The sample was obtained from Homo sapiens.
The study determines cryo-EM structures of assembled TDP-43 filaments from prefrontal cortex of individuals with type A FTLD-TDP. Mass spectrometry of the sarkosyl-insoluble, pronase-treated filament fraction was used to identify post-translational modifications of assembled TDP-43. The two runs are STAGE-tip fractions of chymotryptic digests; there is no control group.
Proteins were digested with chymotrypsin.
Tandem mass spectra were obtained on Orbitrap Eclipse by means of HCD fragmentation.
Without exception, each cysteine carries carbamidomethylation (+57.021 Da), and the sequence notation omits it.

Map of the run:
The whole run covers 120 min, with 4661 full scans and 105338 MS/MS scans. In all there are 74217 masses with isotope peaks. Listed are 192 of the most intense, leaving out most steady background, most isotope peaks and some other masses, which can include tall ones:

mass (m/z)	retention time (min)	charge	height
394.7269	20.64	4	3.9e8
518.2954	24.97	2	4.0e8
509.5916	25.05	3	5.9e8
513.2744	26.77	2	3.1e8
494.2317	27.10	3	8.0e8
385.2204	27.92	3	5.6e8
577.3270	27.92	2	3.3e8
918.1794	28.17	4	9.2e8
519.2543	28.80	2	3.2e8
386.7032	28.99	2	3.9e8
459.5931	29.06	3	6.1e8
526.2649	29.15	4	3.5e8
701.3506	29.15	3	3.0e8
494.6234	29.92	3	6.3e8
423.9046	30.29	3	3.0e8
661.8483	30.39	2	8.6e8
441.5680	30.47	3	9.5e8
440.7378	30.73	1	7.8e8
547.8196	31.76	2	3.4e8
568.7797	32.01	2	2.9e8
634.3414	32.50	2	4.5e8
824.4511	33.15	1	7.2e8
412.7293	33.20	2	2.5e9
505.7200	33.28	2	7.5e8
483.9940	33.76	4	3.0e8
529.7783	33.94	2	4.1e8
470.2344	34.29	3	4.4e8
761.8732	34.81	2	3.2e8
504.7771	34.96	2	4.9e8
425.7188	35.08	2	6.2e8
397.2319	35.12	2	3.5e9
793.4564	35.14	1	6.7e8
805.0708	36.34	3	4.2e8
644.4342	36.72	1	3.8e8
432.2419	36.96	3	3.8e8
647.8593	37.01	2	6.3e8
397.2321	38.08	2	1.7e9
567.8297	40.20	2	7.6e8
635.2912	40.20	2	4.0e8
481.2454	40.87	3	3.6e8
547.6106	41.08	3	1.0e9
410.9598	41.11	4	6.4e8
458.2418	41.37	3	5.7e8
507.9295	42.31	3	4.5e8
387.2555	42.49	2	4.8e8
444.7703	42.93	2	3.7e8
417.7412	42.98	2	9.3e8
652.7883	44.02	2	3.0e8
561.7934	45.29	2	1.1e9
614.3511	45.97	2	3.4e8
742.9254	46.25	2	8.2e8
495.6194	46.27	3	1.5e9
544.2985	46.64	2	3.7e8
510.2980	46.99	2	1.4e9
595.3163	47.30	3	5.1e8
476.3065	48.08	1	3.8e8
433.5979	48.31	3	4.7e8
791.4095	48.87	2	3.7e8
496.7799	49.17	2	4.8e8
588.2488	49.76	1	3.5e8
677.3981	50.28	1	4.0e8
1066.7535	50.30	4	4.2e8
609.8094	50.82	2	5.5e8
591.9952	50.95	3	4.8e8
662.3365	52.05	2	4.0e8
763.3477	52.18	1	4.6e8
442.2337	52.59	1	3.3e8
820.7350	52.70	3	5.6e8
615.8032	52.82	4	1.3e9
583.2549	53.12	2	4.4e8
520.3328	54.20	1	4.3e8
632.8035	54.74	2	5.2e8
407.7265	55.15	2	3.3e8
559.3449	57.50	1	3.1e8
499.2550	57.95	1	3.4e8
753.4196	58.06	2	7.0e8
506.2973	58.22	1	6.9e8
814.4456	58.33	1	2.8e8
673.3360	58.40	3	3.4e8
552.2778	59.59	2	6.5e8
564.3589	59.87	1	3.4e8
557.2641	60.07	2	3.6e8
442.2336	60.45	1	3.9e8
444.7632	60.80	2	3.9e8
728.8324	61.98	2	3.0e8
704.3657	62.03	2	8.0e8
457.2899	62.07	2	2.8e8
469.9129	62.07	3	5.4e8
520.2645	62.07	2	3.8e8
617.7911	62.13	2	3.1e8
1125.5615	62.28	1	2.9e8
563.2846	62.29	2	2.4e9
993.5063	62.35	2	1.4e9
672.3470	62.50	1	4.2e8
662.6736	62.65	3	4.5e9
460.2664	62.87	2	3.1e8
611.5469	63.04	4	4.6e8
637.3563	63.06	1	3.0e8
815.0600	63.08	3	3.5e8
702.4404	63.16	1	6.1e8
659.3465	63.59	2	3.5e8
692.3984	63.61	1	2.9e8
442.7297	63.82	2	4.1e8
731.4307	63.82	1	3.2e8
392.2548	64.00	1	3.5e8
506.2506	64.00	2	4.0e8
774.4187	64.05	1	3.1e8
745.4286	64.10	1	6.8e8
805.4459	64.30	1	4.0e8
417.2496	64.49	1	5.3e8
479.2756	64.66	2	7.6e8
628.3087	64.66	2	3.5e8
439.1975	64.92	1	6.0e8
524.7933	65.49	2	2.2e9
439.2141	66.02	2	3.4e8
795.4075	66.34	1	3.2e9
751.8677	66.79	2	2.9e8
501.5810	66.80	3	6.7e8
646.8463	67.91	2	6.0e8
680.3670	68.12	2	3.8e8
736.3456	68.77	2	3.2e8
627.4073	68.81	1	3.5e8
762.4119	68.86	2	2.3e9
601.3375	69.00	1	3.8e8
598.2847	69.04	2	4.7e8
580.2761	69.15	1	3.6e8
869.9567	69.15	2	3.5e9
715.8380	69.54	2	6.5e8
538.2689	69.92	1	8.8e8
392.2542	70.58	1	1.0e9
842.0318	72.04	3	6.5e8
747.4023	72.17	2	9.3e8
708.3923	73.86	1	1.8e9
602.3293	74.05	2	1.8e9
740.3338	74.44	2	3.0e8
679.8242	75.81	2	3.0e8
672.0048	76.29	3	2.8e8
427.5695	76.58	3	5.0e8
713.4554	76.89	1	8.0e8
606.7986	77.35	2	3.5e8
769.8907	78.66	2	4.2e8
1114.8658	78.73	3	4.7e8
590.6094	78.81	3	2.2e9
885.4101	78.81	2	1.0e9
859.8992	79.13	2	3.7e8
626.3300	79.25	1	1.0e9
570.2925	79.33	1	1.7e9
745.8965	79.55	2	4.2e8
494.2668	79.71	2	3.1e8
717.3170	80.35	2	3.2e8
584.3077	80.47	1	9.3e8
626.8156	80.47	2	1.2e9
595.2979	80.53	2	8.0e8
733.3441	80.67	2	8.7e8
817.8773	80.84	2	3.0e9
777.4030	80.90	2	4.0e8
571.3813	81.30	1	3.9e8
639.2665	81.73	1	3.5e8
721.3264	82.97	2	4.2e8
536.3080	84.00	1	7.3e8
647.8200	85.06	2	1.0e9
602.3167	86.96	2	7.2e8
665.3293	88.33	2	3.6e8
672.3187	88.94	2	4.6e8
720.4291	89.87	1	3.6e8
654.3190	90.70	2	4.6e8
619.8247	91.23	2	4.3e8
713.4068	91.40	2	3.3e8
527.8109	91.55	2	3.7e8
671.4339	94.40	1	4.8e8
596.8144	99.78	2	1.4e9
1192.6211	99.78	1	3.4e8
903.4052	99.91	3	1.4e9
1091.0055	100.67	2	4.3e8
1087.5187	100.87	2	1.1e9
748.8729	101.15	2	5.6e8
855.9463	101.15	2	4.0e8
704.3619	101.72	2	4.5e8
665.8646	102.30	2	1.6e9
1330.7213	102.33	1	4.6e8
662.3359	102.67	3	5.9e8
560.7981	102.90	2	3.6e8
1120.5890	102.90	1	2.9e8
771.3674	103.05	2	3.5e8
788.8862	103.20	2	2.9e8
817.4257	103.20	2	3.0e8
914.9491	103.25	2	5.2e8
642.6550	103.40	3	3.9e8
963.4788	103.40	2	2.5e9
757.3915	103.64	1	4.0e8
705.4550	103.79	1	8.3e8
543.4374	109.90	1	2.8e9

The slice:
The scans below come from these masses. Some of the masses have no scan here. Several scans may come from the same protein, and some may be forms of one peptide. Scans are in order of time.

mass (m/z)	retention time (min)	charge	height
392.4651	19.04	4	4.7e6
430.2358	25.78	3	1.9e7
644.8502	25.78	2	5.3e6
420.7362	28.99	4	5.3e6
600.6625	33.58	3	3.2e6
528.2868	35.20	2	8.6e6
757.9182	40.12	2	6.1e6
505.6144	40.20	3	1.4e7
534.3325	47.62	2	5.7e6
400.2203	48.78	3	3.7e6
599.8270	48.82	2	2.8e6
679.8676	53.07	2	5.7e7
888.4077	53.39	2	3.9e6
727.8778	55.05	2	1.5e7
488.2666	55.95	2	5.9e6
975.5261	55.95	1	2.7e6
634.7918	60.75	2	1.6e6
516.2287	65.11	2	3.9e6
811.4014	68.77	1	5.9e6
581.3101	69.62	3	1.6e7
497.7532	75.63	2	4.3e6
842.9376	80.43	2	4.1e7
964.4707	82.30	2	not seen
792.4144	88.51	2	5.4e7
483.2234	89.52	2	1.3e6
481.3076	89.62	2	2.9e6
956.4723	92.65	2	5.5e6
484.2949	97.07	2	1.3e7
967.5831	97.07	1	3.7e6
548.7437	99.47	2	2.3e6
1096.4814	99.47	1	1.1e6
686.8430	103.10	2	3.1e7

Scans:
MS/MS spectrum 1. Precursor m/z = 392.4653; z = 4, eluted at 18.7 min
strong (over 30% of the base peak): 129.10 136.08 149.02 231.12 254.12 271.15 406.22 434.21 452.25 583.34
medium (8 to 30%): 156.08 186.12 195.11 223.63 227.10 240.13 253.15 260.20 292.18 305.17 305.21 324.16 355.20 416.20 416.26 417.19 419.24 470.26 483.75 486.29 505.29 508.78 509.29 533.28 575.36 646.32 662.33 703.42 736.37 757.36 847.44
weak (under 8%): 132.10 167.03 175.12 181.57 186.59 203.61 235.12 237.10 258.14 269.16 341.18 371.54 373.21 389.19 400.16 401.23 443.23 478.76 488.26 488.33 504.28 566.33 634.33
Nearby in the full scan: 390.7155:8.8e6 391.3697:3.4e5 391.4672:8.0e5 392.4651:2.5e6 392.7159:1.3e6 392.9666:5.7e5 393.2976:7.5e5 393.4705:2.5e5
Best candidate: NRYVEGKHPPEKL (99%)
Source protein: Heat shock 70 kDa protein 12A (HSPA12A, O43301)
Peak assignments:
132.10  y1
260.20  y2
486.29  y4
583.34  y5
292.18  y5++
271.15  b2
434.21  b3
533.28  b4
662.33  b5
847.44  b7
508.78  y9-H2O++
254.12  b2-NH3
416.20  b3-H2O
417.19  b3-NH3
483.75  b8-H2O++
406.22  a3
505.29  a4
634.33  a5
186.12  int. GK
195.11  int. PP
227.10  int. PE
235.12  int. HP
240.13  int. EK-H2O
258.14  int. EK
324.16  int. PPE
355.20  int. PEK
419.24  int. RYV
452.25  int. PPEK
136.08  immonium Y

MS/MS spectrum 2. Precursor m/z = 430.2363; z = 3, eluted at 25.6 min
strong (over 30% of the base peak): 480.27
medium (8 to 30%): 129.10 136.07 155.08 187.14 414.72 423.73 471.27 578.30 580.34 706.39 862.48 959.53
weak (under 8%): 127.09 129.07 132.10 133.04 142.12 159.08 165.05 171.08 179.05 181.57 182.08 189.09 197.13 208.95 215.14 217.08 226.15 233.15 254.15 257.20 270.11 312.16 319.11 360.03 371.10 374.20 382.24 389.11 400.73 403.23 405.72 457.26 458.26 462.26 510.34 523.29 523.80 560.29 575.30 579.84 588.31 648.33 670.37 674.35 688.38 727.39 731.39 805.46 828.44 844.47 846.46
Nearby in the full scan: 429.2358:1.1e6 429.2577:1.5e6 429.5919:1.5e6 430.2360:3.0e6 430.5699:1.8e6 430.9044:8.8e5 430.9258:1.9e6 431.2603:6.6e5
Best candidate: ITDPGVKKCGTL (99%)
Source protein: Heat shock 70 kDa protein 12A (HSPA12A, O43301)
Peak assignments:
132.10  y1
233.15  y2
578.30  y5
706.39  y6
805.46  y7
403.23  y7++
862.48  y8
959.53  y9
480.27  y9++
588.31  y11++
215.14  b2
560.29  y5-H2O
688.38  y6-H2O
844.47  y8-H2O
471.27  y9-H2O++
197.13  b2-H2O
312.16  b3-H2O
187.14  a2
127.09  int. PG-CO
155.08  int. PG
159.08  int. GT
189.09  int. TD-CO
217.08  int. TD
254.15  int. PGV
257.20  int. KK
270.11  int. DPG
319.11  int. CGT
382.24  int. PGVK
510.34  int. PGVKK
670.37  int. PGVKKC
133.04  immonium C(cam)

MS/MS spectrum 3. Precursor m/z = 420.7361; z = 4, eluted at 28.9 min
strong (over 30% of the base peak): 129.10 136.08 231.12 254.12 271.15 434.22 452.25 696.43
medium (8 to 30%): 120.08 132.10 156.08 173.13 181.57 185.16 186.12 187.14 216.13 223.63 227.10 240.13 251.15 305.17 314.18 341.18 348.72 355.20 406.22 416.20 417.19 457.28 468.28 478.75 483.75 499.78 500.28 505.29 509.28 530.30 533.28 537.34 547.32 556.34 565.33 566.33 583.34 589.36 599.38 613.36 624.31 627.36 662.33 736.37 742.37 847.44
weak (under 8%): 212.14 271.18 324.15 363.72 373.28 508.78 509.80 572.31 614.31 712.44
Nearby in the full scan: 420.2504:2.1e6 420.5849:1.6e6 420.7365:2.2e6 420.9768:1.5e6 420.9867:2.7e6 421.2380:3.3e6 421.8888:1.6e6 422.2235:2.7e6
Compared with scan 1, the neutral mass is about 113.08 Da heavier. Recurring here: scan 1's b2, b3, b4, b5, b7 and y1. Moved by the same mass, divided by the ion's charge: that scan's y2 to 373.28 (y3 here), y4 to 599.38 (y5 here), y5 to 696.43 (y6 here), y5++ to 348.72 (y6++ here).
Best candidate: NRYVEGKHPPEKLL (99%)
Source protein: Heat shock 70 kDa protein 12A (HSPA12A, O43301)
Peak assignments:
132.10  y1
373.28  y3
187.14  y3++
599.38  y5
696.43  y6
348.72  y6++
509.80  y9++
271.15  b2
434.22  b3
533.28  b4
662.33  b5
847.44  b7
254.12  b2-NH3
416.20  b3-H2O
417.19  b3-NH3
483.75  b8-H2O++
406.22  a3
505.29  a4
186.12  int. GK
227.10  int. PE
324.15  int. PPE
355.20  int. PEK
452.25  int. PPEK
468.28  int. PEKL
136.08  immonium Y

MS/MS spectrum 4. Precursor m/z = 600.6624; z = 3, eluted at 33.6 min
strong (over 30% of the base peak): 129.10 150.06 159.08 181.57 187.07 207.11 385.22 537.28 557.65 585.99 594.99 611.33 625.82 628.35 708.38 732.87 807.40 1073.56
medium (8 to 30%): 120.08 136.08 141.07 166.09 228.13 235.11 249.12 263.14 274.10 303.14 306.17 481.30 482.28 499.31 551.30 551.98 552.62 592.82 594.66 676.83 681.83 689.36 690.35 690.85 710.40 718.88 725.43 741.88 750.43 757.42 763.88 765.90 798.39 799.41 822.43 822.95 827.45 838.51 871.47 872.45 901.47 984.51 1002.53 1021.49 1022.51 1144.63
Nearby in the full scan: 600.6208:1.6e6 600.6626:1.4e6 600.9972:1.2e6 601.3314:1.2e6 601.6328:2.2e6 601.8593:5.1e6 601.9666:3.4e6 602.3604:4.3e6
Best candidate: RLDLTGTSGTAVPARRE (99%)
Source protein: Heat shock 70 kDa protein 12A (HSPA12A, O43301)
Peak assignments:
628.35  y5
708.38  y14++
765.90  y15++
822.43  y16++
385.22  b3
757.42  b7
901.47  b9
1002.53  b10
1073.56  b11
537.28  b11++
611.33  y5-NH3
306.17  y5-NH3++
710.40  y6-NH3
592.82  y12-NH3++
984.51  b10-H2O
594.66  prec-H2O+++
594.99  prec-NH3+++
481.30  int. PARR

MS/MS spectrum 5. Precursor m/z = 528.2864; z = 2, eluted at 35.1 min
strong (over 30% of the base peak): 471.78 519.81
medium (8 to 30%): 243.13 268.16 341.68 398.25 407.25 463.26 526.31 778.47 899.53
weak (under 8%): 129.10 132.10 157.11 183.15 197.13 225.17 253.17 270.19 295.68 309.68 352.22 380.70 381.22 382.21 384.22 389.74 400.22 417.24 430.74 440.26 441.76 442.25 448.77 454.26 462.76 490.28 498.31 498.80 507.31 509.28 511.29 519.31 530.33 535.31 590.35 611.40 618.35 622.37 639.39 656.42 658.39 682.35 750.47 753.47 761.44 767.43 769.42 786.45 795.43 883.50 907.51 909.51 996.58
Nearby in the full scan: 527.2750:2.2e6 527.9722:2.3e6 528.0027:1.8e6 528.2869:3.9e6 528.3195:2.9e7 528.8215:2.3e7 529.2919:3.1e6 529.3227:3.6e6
Best candidate: RLHQM[+15.9949]IEL (99%)
Source protein: Heat shock 70 kDa protein 12A (HSPA12A, O43301)
Peak assignments:
132.10  y1
270.19  b2
407.25  b3
535.31  b4
268.16  b4++
682.35  b5
341.68  b5++
795.43  b6
243.13  y2-H2O
253.17  b2-NH3
618.35  b5-CH4SO
767.43  a6
Probable co-eluting peptide: RLQQLREL, 2+, precursor 528.32. Ions: b3 398.25, y3 417.24, b4 526.31, y4 530.33, b5 639.39, y5 658.39, y6 786.45, y7 899.53

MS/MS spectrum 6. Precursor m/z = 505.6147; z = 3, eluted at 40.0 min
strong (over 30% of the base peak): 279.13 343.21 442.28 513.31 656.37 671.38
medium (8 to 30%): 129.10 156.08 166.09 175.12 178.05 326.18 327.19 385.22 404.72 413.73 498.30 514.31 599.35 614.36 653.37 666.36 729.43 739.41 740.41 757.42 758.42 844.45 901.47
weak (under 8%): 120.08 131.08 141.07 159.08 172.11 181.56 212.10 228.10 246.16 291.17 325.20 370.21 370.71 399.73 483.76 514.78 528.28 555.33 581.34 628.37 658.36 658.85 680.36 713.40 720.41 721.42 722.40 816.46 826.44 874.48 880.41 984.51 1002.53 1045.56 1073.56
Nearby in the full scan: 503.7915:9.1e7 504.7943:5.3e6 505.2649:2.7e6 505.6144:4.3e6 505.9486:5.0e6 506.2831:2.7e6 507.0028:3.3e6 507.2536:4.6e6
Compared with scan 4, the neutral mass is about 285.14 Da lighter. Shared peaks include that scan's b3, b7, b9, b10 and b11. Shifted by that mass: that scan's y5 to 343.21 (y3 here).
Best candidate: RLDLTGTSGTAVPAR (99%)
Source protein: Heat shock 70 kDa protein 12A (HSPA12A, O43301)
Peak assignments:
175.12  y1
246.16  y2
343.21  y3
172.11  y3++
442.28  y4
513.31  y5
614.36  y6
671.38  y7
758.42  y8
385.22  b3
498.30  b4
599.35  b5
656.37  b6
757.42  b7
844.45  b8
901.47  b9
1002.53  b10
1073.56  b11
325.20  y3-H2O
326.18  y3-NH3
653.37  y7-H2O
327.19  y7-H2O++
370.71  y8-H2O++
581.34  b5-H2O
291.17  b5-H2O++
739.41  b7-H2O
370.21  b7-H2O++
826.44  b8-H2O
413.73  b8-H2O++
984.51  b10-H2O
528.28  b11-H2O++
729.43  a7
816.46  a8
1045.56  a11
131.08  int. TG-CO
141.07  int. TG-H2O
159.08  int. TG

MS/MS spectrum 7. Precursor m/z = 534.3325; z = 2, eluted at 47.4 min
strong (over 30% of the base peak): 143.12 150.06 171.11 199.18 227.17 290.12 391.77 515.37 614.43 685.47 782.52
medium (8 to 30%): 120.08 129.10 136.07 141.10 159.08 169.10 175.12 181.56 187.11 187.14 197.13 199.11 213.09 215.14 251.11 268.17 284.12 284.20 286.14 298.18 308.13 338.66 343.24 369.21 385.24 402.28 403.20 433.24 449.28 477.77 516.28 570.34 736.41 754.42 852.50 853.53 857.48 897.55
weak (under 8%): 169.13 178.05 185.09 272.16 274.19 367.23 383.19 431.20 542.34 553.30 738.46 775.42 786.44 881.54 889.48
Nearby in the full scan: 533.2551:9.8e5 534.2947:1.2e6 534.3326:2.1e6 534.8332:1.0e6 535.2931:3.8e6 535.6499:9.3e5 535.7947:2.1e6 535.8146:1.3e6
Best candidate: GLDPAVIKVR (99%)
Source protein: Heat shock 70 kDa protein 12A (HSPA12A, O43301)
Peak assignments:
175.12  y1
274.19  y2
402.28  y3
515.37  y4
614.43  y5
685.47  y6
343.24  y6++
782.52  y7
391.77  y7++
897.55  y8
449.28  y8++
171.11  b2
286.14  b3
383.19  b4
553.30  b6
143.12  a2
141.10  int. PA-CO
169.10  int. PA
185.09  int. DP-CO
213.09  int. DP
268.17  int. PAV
284.12  int. DPA
284.20  int. AVI

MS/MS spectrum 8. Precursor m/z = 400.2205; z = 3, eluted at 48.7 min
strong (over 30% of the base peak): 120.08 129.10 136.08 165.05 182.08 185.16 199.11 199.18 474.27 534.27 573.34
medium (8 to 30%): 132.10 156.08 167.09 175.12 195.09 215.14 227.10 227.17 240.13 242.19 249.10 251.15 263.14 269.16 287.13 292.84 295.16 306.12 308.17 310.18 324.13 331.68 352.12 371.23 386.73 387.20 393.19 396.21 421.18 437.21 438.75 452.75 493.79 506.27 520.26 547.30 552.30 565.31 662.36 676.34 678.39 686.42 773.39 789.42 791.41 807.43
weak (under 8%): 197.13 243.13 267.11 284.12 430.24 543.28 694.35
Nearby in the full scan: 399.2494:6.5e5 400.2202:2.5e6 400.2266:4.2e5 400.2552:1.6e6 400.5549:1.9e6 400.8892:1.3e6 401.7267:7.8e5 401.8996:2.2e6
Best candidate: LPEGHLKELY (98%)
Source protein: Heat shock 70 kDa protein 12A (HSPA12A, O43301)
Peak assignments:
182.08  y1
295.16  y2
552.30  y4
430.24  y7++
543.28  y9++
534.27  b5
452.75  b8++
506.27  a5
136.08  immonium Y

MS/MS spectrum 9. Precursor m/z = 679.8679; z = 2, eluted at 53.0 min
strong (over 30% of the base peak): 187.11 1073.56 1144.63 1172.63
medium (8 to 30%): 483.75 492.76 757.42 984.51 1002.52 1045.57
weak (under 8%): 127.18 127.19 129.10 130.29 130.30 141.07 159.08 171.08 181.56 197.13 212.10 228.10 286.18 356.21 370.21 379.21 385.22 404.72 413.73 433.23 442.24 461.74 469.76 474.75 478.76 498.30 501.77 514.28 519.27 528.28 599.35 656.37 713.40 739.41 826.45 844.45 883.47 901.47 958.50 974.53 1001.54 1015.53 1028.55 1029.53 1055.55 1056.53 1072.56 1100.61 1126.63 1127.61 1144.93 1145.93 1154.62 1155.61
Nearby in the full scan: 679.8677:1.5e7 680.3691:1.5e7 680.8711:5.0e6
Relative to scan 6, this peptide measures about 156.10 Da lighter. Shared peaks include that scan's b4, b5, b6, b7, b8, b9, b10 and b11. Moved by the same mass: scan 6's y3 to 187.11 (y2 here), y4 to 286.18 (y3 here).
Best candidate: RLDLTGTSGTAVPA (99%)
Source protein: Heat shock 70 kDa protein 12A (HSPA12A, O43301)
Peak assignments:
187.11  y2
286.18  y3
974.53  y11
385.22  b3
498.30  b4
599.35  b5
656.37  b6
757.42  b7
379.21  b7++
844.45  b8
901.47  b9
1002.52  b10
501.77  b10++
1073.56  b11
1172.63  b12
739.41  b7-H2O
370.21  b7-H2O++
826.45  b8-H2O
413.73  b8-H2O++
883.47  b9-H2O
442.24  b9-H2O++
984.51  b10-H2O
492.76  b10-H2O++
1055.55  b11-H2O
1056.53  b11-NH3
528.28  b11-H2O++
1154.62  b12-H2O
1155.61  b12-NH3
1045.57  a11
1144.63  a12
141.07  int. TG-H2O
159.08  int. TG
197.13  int. VP

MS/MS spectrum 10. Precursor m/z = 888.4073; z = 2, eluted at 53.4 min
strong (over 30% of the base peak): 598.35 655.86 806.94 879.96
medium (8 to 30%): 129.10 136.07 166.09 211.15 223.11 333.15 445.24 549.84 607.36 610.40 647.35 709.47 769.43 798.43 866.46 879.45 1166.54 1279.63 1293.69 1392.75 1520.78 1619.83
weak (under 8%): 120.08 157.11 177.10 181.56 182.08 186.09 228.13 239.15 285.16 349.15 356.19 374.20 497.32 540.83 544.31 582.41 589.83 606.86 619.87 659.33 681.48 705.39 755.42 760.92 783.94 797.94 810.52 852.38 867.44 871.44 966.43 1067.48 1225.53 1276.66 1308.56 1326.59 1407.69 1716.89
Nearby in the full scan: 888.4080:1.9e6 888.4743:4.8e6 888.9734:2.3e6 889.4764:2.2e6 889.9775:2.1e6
Best candidate: SSKAAVN[+0.9840]GYSGSDTVGAGF (90%)
Source protein: Heat shock 70 kDa protein 12A (HSPA12A, O43301)
Peak assignments:
166.09  y1
223.11  y2
374.20  b4
445.24  b5
544.31  b6
659.33  b7
1225.53  b13
1326.59  b14
333.15  y4-H2O
285.16  b3-H2O
356.19  b4-H2O
1308.56  b14-H2O
120.08  immonium F
136.07  immonium Y

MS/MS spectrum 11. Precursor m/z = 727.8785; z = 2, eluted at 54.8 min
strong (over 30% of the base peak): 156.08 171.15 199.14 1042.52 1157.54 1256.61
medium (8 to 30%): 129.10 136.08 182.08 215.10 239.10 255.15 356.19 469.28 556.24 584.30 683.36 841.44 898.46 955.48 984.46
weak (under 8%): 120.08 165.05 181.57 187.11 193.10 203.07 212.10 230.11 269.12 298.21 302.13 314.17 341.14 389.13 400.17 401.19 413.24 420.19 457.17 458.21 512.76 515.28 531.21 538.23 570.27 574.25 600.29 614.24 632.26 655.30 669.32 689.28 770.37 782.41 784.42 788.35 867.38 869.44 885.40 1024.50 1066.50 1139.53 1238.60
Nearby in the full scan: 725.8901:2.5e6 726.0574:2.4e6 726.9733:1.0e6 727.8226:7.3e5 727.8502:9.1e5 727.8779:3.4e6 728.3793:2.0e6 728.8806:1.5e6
Best candidate: VVVDSGGGTVDLTVH (99%)
Source protein: Heat shock 70 kDa protein 12A (HSPA12A, O43301)
Peak assignments:
156.08  y1
255.15  y2
356.19  y3
469.28  y4
584.30  y5
784.42  y7
841.44  y8
898.46  y9
955.48  y10
1042.52  y11
1157.54  y12
1256.61  y13
199.14  b2
298.21  b3
413.24  b4
1024.50  y11-H2O
512.76  y11-H2O++
1139.53  y12-H2O
570.27  y12-H2O++
1238.60  y13-H2O
171.15  a2
187.11  int. VD-CO
203.07  int. DS
215.10  int. VD
302.13  int. VDS
314.17  int. VVD

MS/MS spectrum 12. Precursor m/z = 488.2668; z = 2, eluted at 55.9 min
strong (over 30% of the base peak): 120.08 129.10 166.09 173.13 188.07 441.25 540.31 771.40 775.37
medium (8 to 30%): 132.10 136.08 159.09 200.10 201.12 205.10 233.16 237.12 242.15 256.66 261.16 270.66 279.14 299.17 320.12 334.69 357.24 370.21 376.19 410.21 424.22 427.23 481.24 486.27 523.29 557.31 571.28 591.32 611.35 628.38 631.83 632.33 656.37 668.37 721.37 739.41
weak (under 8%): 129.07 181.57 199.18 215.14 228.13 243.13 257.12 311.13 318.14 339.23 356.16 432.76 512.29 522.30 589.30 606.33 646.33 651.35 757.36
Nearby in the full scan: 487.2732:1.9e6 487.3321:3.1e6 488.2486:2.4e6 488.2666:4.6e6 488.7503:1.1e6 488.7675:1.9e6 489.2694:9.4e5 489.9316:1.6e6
Best candidate: LQQAVQAAF (99%)
Source protein: Heat shock 70 kDa protein 12A (HSPA12A, O43301)
Peak assignments:
166.09  y1
237.12  y2
606.33  y6
242.15  b2
370.21  b3
441.25  b4
540.31  b5
668.37  b6
739.41  b7
589.30  y6-NH3
424.22  b4-NH3
522.30  b5-H2O
523.29  b5-NH3
651.35  b6-NH3
299.17  int. QAV
427.23  int. QQAV
120.08  immonium F

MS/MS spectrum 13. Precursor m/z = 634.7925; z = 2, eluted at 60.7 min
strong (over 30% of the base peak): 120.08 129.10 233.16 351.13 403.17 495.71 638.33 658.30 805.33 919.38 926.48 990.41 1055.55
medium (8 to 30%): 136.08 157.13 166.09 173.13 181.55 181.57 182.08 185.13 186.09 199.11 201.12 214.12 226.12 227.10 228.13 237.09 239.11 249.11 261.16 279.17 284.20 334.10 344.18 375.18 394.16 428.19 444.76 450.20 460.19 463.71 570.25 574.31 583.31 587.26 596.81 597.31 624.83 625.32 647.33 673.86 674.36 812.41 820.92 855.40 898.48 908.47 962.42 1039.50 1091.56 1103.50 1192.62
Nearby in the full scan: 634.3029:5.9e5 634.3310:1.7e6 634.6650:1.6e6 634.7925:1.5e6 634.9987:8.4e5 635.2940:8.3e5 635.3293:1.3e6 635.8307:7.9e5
Best candidate: RMSPDAM[+15.9949]NALF (99%)
Source protein: Heat shock 70 kDa protein 12A (HSPA12A, O43301)
Peak assignments:
166.09  y1
279.17  y2
375.18  b3
587.26  b5
658.30  b6
805.33  b7
403.17  b7++
919.38  b8
460.19  b8++
990.41  b9
495.71  b9++
1103.50  b10
261.16  y2-H2O
394.16  b7-H2O++
1039.50  b10-CH4SO
962.42  a9
334.10  int. DAM[+15.9949]
120.08  immonium F

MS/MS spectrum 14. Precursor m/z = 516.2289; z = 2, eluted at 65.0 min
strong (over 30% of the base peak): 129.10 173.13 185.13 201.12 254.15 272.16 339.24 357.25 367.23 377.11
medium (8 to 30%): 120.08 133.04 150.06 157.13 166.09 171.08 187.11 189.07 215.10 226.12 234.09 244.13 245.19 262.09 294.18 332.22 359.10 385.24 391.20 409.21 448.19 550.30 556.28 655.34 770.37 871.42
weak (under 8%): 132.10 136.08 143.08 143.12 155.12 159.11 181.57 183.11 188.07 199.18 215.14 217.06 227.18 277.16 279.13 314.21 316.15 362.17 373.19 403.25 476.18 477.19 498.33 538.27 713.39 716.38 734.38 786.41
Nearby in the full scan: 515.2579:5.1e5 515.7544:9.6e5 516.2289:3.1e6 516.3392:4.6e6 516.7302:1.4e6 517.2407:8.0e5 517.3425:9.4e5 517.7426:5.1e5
Best candidate: CTDVFDKF (99%)
Source protein: Heat shock 70 kDa protein 12A (HSPA12A, O43301)
Peak assignments:
166.09  y1
294.18  y2
409.21  y3
556.28  y4
655.34  y5
770.37  y6
871.42  y7
262.09  b2
377.11  b3
476.18  b4
277.16  y2-NH3
391.20  y3-H2O
538.27  y4-H2O
359.10  b3-H2O
133.04  a1
234.09  a2
448.19  a4
316.15  int. TDV
362.17  int. DVF
120.08  immonium F

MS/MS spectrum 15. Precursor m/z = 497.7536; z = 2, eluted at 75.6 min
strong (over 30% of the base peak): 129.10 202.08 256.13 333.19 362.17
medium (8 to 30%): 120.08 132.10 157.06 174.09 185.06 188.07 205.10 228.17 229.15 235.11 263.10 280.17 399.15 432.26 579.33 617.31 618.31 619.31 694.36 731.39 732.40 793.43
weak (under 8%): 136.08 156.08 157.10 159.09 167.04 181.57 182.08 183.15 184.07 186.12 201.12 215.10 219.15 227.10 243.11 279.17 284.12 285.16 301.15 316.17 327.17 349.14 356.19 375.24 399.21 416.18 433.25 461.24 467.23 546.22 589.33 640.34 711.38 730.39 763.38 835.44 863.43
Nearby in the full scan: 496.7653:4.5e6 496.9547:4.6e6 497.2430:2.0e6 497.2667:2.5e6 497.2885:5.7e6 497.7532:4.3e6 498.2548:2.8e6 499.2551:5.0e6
Best candidate: SNVDFVKW (99%)
Source protein: Heat shock 70 kDa protein 12A (HSPA12A, O43301)
Peak assignments:
205.10  y1
333.19  y2
432.26  y3
579.33  y4
694.36  y5
793.43  y6
202.08  b2
301.15  b3
416.18  b4
316.17  y2-NH3
184.07  b2-H2O
185.06  b2-NH3
284.12  b3-NH3
399.15  b4-NH3
546.22  b5-NH3
174.09  a2
215.10  int. VD
228.17  int. VK
235.11  int. DF-CO
263.10  int. DF
362.17  int. VDF
375.24  int. FVK
461.24  int. VDFV
120.08  immonium F
159.09  immonium W

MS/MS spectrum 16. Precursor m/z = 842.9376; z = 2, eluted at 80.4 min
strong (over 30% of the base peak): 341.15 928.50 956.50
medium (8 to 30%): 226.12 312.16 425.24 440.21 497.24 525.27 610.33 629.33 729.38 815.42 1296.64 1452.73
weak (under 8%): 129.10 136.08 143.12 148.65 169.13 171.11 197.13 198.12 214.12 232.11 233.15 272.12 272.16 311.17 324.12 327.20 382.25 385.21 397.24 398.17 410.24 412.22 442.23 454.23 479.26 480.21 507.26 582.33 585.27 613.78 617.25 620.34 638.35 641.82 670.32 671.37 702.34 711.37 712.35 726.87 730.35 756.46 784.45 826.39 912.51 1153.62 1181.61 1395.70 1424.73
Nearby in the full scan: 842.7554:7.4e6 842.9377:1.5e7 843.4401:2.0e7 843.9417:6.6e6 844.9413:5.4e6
Best candidate: GDQCRIIIPQDVGLT (90%)
Source protein: Heat shock 70 kDa protein 12A (HSPA12A, O43301)
Peak assignments:
233.15  y2
729.38  y7
617.25  b5
956.50  b8
1181.61  b10
1296.64  b11
1395.70  b12
1452.73  b13
726.87  b13++
272.16  y3-H2O
711.37  y7-H2O
712.35  y7-NH3
826.39  b7-NH3
928.50  a8
1153.62  a10
1424.73  a13
272.12  int. DVG
341.15  int. PQD
385.21  int. DVGL
440.21  int. PQDV
454.23  int. IPQD
497.24  int. PQDVG

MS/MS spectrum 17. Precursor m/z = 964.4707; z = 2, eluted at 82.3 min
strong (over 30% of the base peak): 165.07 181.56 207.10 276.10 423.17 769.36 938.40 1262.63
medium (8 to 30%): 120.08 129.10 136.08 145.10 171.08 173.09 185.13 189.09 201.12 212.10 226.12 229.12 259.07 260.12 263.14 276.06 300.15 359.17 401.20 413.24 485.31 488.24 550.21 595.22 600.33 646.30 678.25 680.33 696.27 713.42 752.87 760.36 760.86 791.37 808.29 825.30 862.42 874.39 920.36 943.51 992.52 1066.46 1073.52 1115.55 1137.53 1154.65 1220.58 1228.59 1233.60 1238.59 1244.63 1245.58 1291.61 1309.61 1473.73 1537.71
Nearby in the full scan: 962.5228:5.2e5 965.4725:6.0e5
Best candidate: M[+15.9949]QFGDTEIKATAIDIATS (99%)
Source protein: Heat shock 70 kDa protein 12A (HSPA12A, O43301)
Peak assignments:
207.10  y2
276.10  b2
423.17  b3
595.22  b5
696.27  b6
825.30  b7
938.40  b8
1137.53  b10
1238.59  b11
1309.61  b12
1537.71  b14
769.36  b14++
189.09  y2-H2O
260.12  y3-H2O
488.24  y5-H2O
212.10  b2-CH4SO
259.07  b2-NH3
359.17  b3-CH4SO
678.25  b6-H2O
808.29  b7-NH3
874.39  b8-CH4SO
1073.52  b10-CH4SO
1291.61  b12-H2O
646.30  b12-H2O++
760.36  b14-H2O++
760.86  b14-NH3++
145.10  int. AT-CO
173.09  int. AT
185.13  int. AI
201.12  int. ID-CO
229.12  int. ID
300.15  int. AID
401.20  int. TAID
413.24  int. AIDI
120.08  immonium F

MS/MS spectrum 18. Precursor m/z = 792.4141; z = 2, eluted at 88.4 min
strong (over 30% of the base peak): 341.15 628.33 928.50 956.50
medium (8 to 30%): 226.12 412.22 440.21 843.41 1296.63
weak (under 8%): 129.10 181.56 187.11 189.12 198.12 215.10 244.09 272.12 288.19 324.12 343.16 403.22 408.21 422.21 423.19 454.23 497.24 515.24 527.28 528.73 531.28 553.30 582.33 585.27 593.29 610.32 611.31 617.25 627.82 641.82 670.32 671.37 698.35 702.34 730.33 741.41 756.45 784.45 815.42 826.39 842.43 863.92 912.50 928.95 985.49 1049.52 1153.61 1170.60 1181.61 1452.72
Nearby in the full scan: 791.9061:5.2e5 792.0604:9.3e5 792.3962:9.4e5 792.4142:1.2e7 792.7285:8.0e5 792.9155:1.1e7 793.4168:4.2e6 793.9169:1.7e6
Relative to scan 16, the neutral mass is about 101.05 Da lighter. Recurring here: that scan's b5, b8, b10, b11 and b13. Shifted by that mass: scan 16's y7 to 628.33 (y6 here).
Best candidate: GDQCRIIIPQDVGL (99%)
Source protein: Heat shock 70 kDa protein 12A (HSPA12A, O43301)
Peak assignments:
189.12  y2
288.19  y3
403.22  y4
531.28  y5
628.33  y6
741.41  y7
617.25  b5
730.33  b6
843.41  b7
422.21  b7++
956.50  b8
527.28  b9++
1181.61  b10
1296.63  b11
698.35  b12++
1452.72  b13
610.32  y6-H2O
611.31  y6-NH3
826.39  b7-NH3
702.34  a6
815.42  a7
928.50  a8
1153.61  a10
187.11  int. DV-CO
198.12  int. PQ-CO
215.10  int. DV
226.12  int. PQ
244.09  int. DQ
272.12  int. DVG
341.15  int. PQD
343.16  int. QDV
440.21  int. PQDV
454.23  int. IPQD
497.24  int. PQDVG

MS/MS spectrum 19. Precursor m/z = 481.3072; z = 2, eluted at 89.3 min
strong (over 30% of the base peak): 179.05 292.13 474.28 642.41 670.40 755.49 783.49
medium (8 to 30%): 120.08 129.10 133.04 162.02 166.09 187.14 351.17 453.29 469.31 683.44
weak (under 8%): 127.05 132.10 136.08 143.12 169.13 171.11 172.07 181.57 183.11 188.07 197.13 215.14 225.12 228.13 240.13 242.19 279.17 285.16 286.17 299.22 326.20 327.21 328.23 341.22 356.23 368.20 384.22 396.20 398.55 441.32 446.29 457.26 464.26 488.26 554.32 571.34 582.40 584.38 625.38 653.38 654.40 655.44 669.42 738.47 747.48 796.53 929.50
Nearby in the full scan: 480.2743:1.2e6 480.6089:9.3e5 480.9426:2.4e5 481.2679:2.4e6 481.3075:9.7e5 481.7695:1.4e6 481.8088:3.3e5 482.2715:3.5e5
Best candidate: TILKGAVLF (85%)
Source protein: Heat shock 70 kDa protein 12A (HSPA12A, O43301) (or a close relative)
Peak assignments:
166.09  y1
279.17  y2
747.48  y7
215.14  b2
328.23  b3
584.38  b6
683.44  b7
796.53  b8
197.13  b2-H2O
187.14  a2
120.08  immonium F

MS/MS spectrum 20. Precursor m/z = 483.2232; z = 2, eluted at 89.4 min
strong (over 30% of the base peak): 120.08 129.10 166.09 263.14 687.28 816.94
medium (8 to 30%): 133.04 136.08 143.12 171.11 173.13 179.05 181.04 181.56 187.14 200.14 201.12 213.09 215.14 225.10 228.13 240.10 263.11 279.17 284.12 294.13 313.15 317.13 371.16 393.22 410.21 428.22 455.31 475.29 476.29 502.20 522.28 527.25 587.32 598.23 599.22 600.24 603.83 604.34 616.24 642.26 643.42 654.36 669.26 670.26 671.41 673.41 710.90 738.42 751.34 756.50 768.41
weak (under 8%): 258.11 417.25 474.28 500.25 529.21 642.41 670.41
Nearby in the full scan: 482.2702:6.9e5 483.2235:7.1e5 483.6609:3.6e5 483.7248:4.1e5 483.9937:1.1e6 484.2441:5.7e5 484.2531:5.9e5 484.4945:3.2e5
Compared with scan 13, the neutral mass is about 303.14 Da lighter. Shared peaks include that scan's y1 and y2. Moved by the same mass: that scan's b7 to 502.20 (b5 here), b8 to 616.24 (b6 here), b9 to 687.28 (b7 here).
Best candidate: SPDAMNALF (99%)
Source protein: Heat shock 70 kDa protein 12A (HSPA12A, O43301)
Peak assignments:
166.09  y1
279.17  y2
371.16  b4
502.20  b5
616.24  b6
687.28  b7
598.23  b6-H2O
669.26  b7-H2O
284.12  int. PDA
317.13  int. AMN
529.21  int. PDAMN
600.24  int. PDAMNA
120.08  immonium F

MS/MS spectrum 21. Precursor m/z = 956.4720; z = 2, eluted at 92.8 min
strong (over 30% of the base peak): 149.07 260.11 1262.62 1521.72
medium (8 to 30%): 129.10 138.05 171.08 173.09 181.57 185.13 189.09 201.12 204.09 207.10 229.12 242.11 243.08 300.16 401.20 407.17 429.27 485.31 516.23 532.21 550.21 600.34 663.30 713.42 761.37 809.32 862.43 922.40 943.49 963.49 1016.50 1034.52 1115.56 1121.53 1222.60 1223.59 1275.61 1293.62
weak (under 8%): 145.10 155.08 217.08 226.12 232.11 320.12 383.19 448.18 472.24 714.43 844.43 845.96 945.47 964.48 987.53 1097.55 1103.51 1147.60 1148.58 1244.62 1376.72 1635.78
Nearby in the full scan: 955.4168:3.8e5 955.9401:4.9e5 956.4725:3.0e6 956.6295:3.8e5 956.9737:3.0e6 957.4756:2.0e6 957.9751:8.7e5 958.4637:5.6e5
Against scan 17, this peptide measures about 16.00 Da lighter. Recurring here: scan 17's y2. Moved by the same mass: that scan's b2 to 260.11, b3 to 407.17, b7 to 809.32, b8 to 922.40, b10 to 1121.53.
Best candidate: MQFGDTEIKATAIDIATS (99%)
Source protein: Heat shock 70 kDa protein 12A (HSPA12A, O43301)
Peak assignments:
207.10  y2
260.11  b2
407.17  b3
809.32  b7
922.40  b8
1121.53  b10
1293.62  b12
1521.72  b14
761.37  b14++
189.09  y2-H2O
844.43  y9-H2O
243.08  b2-NH3
1103.51  b10-H2O
1275.61  b12-H2O
232.11  a2
300.16  int. AID
320.12  int. FGD
401.20  int. TAID
448.18  int. QFGD

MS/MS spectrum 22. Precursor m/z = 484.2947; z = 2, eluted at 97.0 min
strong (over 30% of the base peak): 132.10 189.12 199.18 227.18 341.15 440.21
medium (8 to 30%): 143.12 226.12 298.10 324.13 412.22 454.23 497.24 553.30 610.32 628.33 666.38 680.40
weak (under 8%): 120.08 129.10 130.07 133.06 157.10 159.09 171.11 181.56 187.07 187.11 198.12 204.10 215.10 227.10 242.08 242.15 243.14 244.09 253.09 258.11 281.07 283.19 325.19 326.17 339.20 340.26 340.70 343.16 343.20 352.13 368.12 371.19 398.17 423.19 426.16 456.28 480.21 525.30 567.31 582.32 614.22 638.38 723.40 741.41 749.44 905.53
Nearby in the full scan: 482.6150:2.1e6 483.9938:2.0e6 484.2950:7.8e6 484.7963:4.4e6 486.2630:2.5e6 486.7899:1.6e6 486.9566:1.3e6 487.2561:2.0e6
Against scan 18, the neutral mass is about 616.24 Da lighter. Recurring here: that scan's y2, y6 and y7. Shifted by that mass: scan 18's b7 to 227.18 (b2 here), b8 to 340.26 (b3 here), b11 to 680.40 (b6 here).
Best candidate: IIIPQDVGL (99%)
Source protein: Heat shock 70 kDa protein 12A (HSPA12A, O43301)
Peak assignments:
132.10  y1
189.12  y2
628.33  y6
741.41  y7
227.18  b2
340.26  b3
680.40  b6
171.11  y2-H2O
610.32  y6-H2O
723.40  y7-H2O
199.18  a2
339.20  int. IPQ
341.15  int. PQD
343.16  int. QDV
440.21  int. PQDV
454.23  int. IPQD
497.24  int. PQDVG

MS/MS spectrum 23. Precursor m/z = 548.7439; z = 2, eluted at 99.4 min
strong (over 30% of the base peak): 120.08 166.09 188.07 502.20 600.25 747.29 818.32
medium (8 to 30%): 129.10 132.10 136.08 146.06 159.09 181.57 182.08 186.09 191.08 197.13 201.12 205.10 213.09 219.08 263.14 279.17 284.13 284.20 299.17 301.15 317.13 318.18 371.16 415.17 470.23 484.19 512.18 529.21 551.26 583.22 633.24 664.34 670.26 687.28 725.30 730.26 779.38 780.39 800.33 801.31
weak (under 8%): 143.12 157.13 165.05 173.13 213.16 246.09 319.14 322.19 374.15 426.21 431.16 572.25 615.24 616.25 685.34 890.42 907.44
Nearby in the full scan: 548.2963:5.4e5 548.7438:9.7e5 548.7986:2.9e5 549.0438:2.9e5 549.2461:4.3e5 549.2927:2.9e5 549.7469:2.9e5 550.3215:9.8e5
Compared with scan 20, this peptide measures about 131.04 Da heavier. Shared peaks include that scan's y1 and y2. Moved by the same mass: scan 20's b4 to 502.20 (b5 here), b5 to 633.24 (b6 here), b6 to 747.29 (b7 here), b7 to 818.32 (b8 here).
Best candidate: MSPDAMNALF (99%)
Source protein: Heat shock 70 kDa protein 12A (HSPA12A, O43301)
Peak assignments:
166.09  y1
279.17  y2
219.08  b2
431.16  b4
502.20  b5
633.24  b6
747.29  b7
818.32  b8
484.19  b5-H2O
615.24  b6-H2O
730.26  b7-NH3
800.33  b8-H2O
801.31  b8-NH3
191.08  a2
284.13  int. PDA
299.17  int. NAL
317.13  int. AMN
371.16  int. SPDA
415.17  int. PDAM
529.21  int. PDAMN
600.25  int. PDAMNA
120.08  immonium F

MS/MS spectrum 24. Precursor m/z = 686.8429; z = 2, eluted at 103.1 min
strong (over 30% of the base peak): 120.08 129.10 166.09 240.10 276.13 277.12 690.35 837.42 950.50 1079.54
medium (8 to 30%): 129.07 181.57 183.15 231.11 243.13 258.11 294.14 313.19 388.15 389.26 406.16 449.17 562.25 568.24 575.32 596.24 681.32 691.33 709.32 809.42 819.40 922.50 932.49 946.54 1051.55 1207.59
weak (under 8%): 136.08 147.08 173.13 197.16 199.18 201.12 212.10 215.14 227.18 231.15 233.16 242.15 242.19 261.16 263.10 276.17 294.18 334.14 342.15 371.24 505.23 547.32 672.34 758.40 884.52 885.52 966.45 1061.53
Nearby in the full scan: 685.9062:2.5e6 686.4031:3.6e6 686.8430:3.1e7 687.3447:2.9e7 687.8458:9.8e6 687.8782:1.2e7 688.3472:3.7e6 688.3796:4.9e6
Best candidate: KIFGEDFIEQF (99%)
Source protein: Heat shock 70 kDa protein 12A (HSPA12A, O43301)
Peak assignments:
166.09  y1
294.14  y2
242.19  b2
389.26  b3
575.32  b5
690.35  b6
837.42  b7
950.50  b8
1079.54  b9
1207.59  b10
276.13  y2-H2O
277.12  y2-NH3
406.16  y3-NH3
371.24  b3-H2O
672.34  b6-H2O
819.40  b7-H2O
932.49  b8-H2O
1061.53  b9-H2O
547.32  a5
809.42  a7
922.50  a8
1051.55  a9
215.14  int. IE-CO
233.16  int. IF-CO
240.10  int. EQ-H2O
243.13  int. IE
258.11  int. EQ
261.16  int. IF
263.10  int. DF
334.14  int. FGE
449.17  int. FGED
505.23  int. EDFI
120.08  immonium F

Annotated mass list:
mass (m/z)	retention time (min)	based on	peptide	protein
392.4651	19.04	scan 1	NRYVEGKHPPEKL	HSPA12A
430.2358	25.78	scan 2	ITDPGVKKCGTL	HSPA12A
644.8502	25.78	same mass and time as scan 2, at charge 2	ITDPGVKKCGTL	HSPA12A
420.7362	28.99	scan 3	NRYVEGKHPPEKLL	HSPA12A
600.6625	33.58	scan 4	RLDLTGTSGTAVPARRE	HSPA12A
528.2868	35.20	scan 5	RLHQM[+15.9949]IEL	HSPA12A
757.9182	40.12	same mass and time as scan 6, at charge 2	RLDLTGTSGTAVPAR	HSPA12A
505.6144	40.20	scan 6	RLDLTGTSGTAVPAR	HSPA12A
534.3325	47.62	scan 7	GLDPAVIKVR	HSPA12A
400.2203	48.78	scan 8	LPEGHLKELY	HSPA12A
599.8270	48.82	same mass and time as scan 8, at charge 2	LPEGHLKELY	HSPA12A
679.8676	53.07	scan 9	RLDLTGTSGTAVPA	HSPA12A
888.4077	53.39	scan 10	SSKAAVN[+0.9840]GYSGSDTVGAGF	HSPA12A
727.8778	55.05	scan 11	VVVDSGGGTVDLTVH	HSPA12A
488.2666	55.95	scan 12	LQQAVQAAF	HSPA12A
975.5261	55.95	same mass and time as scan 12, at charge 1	LQQAVQAAF	HSPA12A
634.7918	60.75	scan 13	RMSPDAM[+15.9949]NALF	HSPA12A
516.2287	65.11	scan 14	CTDVFDKF	HSPA12A
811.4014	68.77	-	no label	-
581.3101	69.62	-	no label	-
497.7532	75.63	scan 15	SNVDFVKW	HSPA12A
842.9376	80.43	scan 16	GDQCRIIIPQDVGLT	HSPA12A
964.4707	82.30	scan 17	M[+15.9949]QFGDTEIKATAIDIATS	HSPA12A
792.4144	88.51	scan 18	GDQCRIIIPQDVGL	HSPA12A
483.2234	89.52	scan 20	SPDAMNALF	HSPA12A
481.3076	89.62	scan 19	TILKGAVLF	HSPA12A (or a close relative)
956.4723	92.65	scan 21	MQFGDTEIKATAIDIATS	HSPA12A
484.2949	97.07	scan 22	IIIPQDVGL	HSPA12A
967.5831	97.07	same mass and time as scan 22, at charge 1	IIIPQDVGL	HSPA12A
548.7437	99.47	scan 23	MSPDAMNALF	HSPA12A
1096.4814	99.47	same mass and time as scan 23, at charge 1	MSPDAMNALF	HSPA12A
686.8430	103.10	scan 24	KIFGEDFIEQF	HSPA12A

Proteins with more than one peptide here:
- Scans 1, 2, 3, 4, 5, 6, 7, 8, 9, 10, 11, 12, 13, 14, 15, 16, 17, 18, 19, 20, 21, 22, 23 and 24: 23 peptides of Heat shock 70 kDa protein 12A (HSPA12A, O43301). These scans cover residues 250-276, 312-326, 330-339, 361-371, 428-435, 442-452, 490-531, 543-556, 564-571, 613-641 and 646-663 of its 675 residues. 1 of the peptides could also come from a close relative.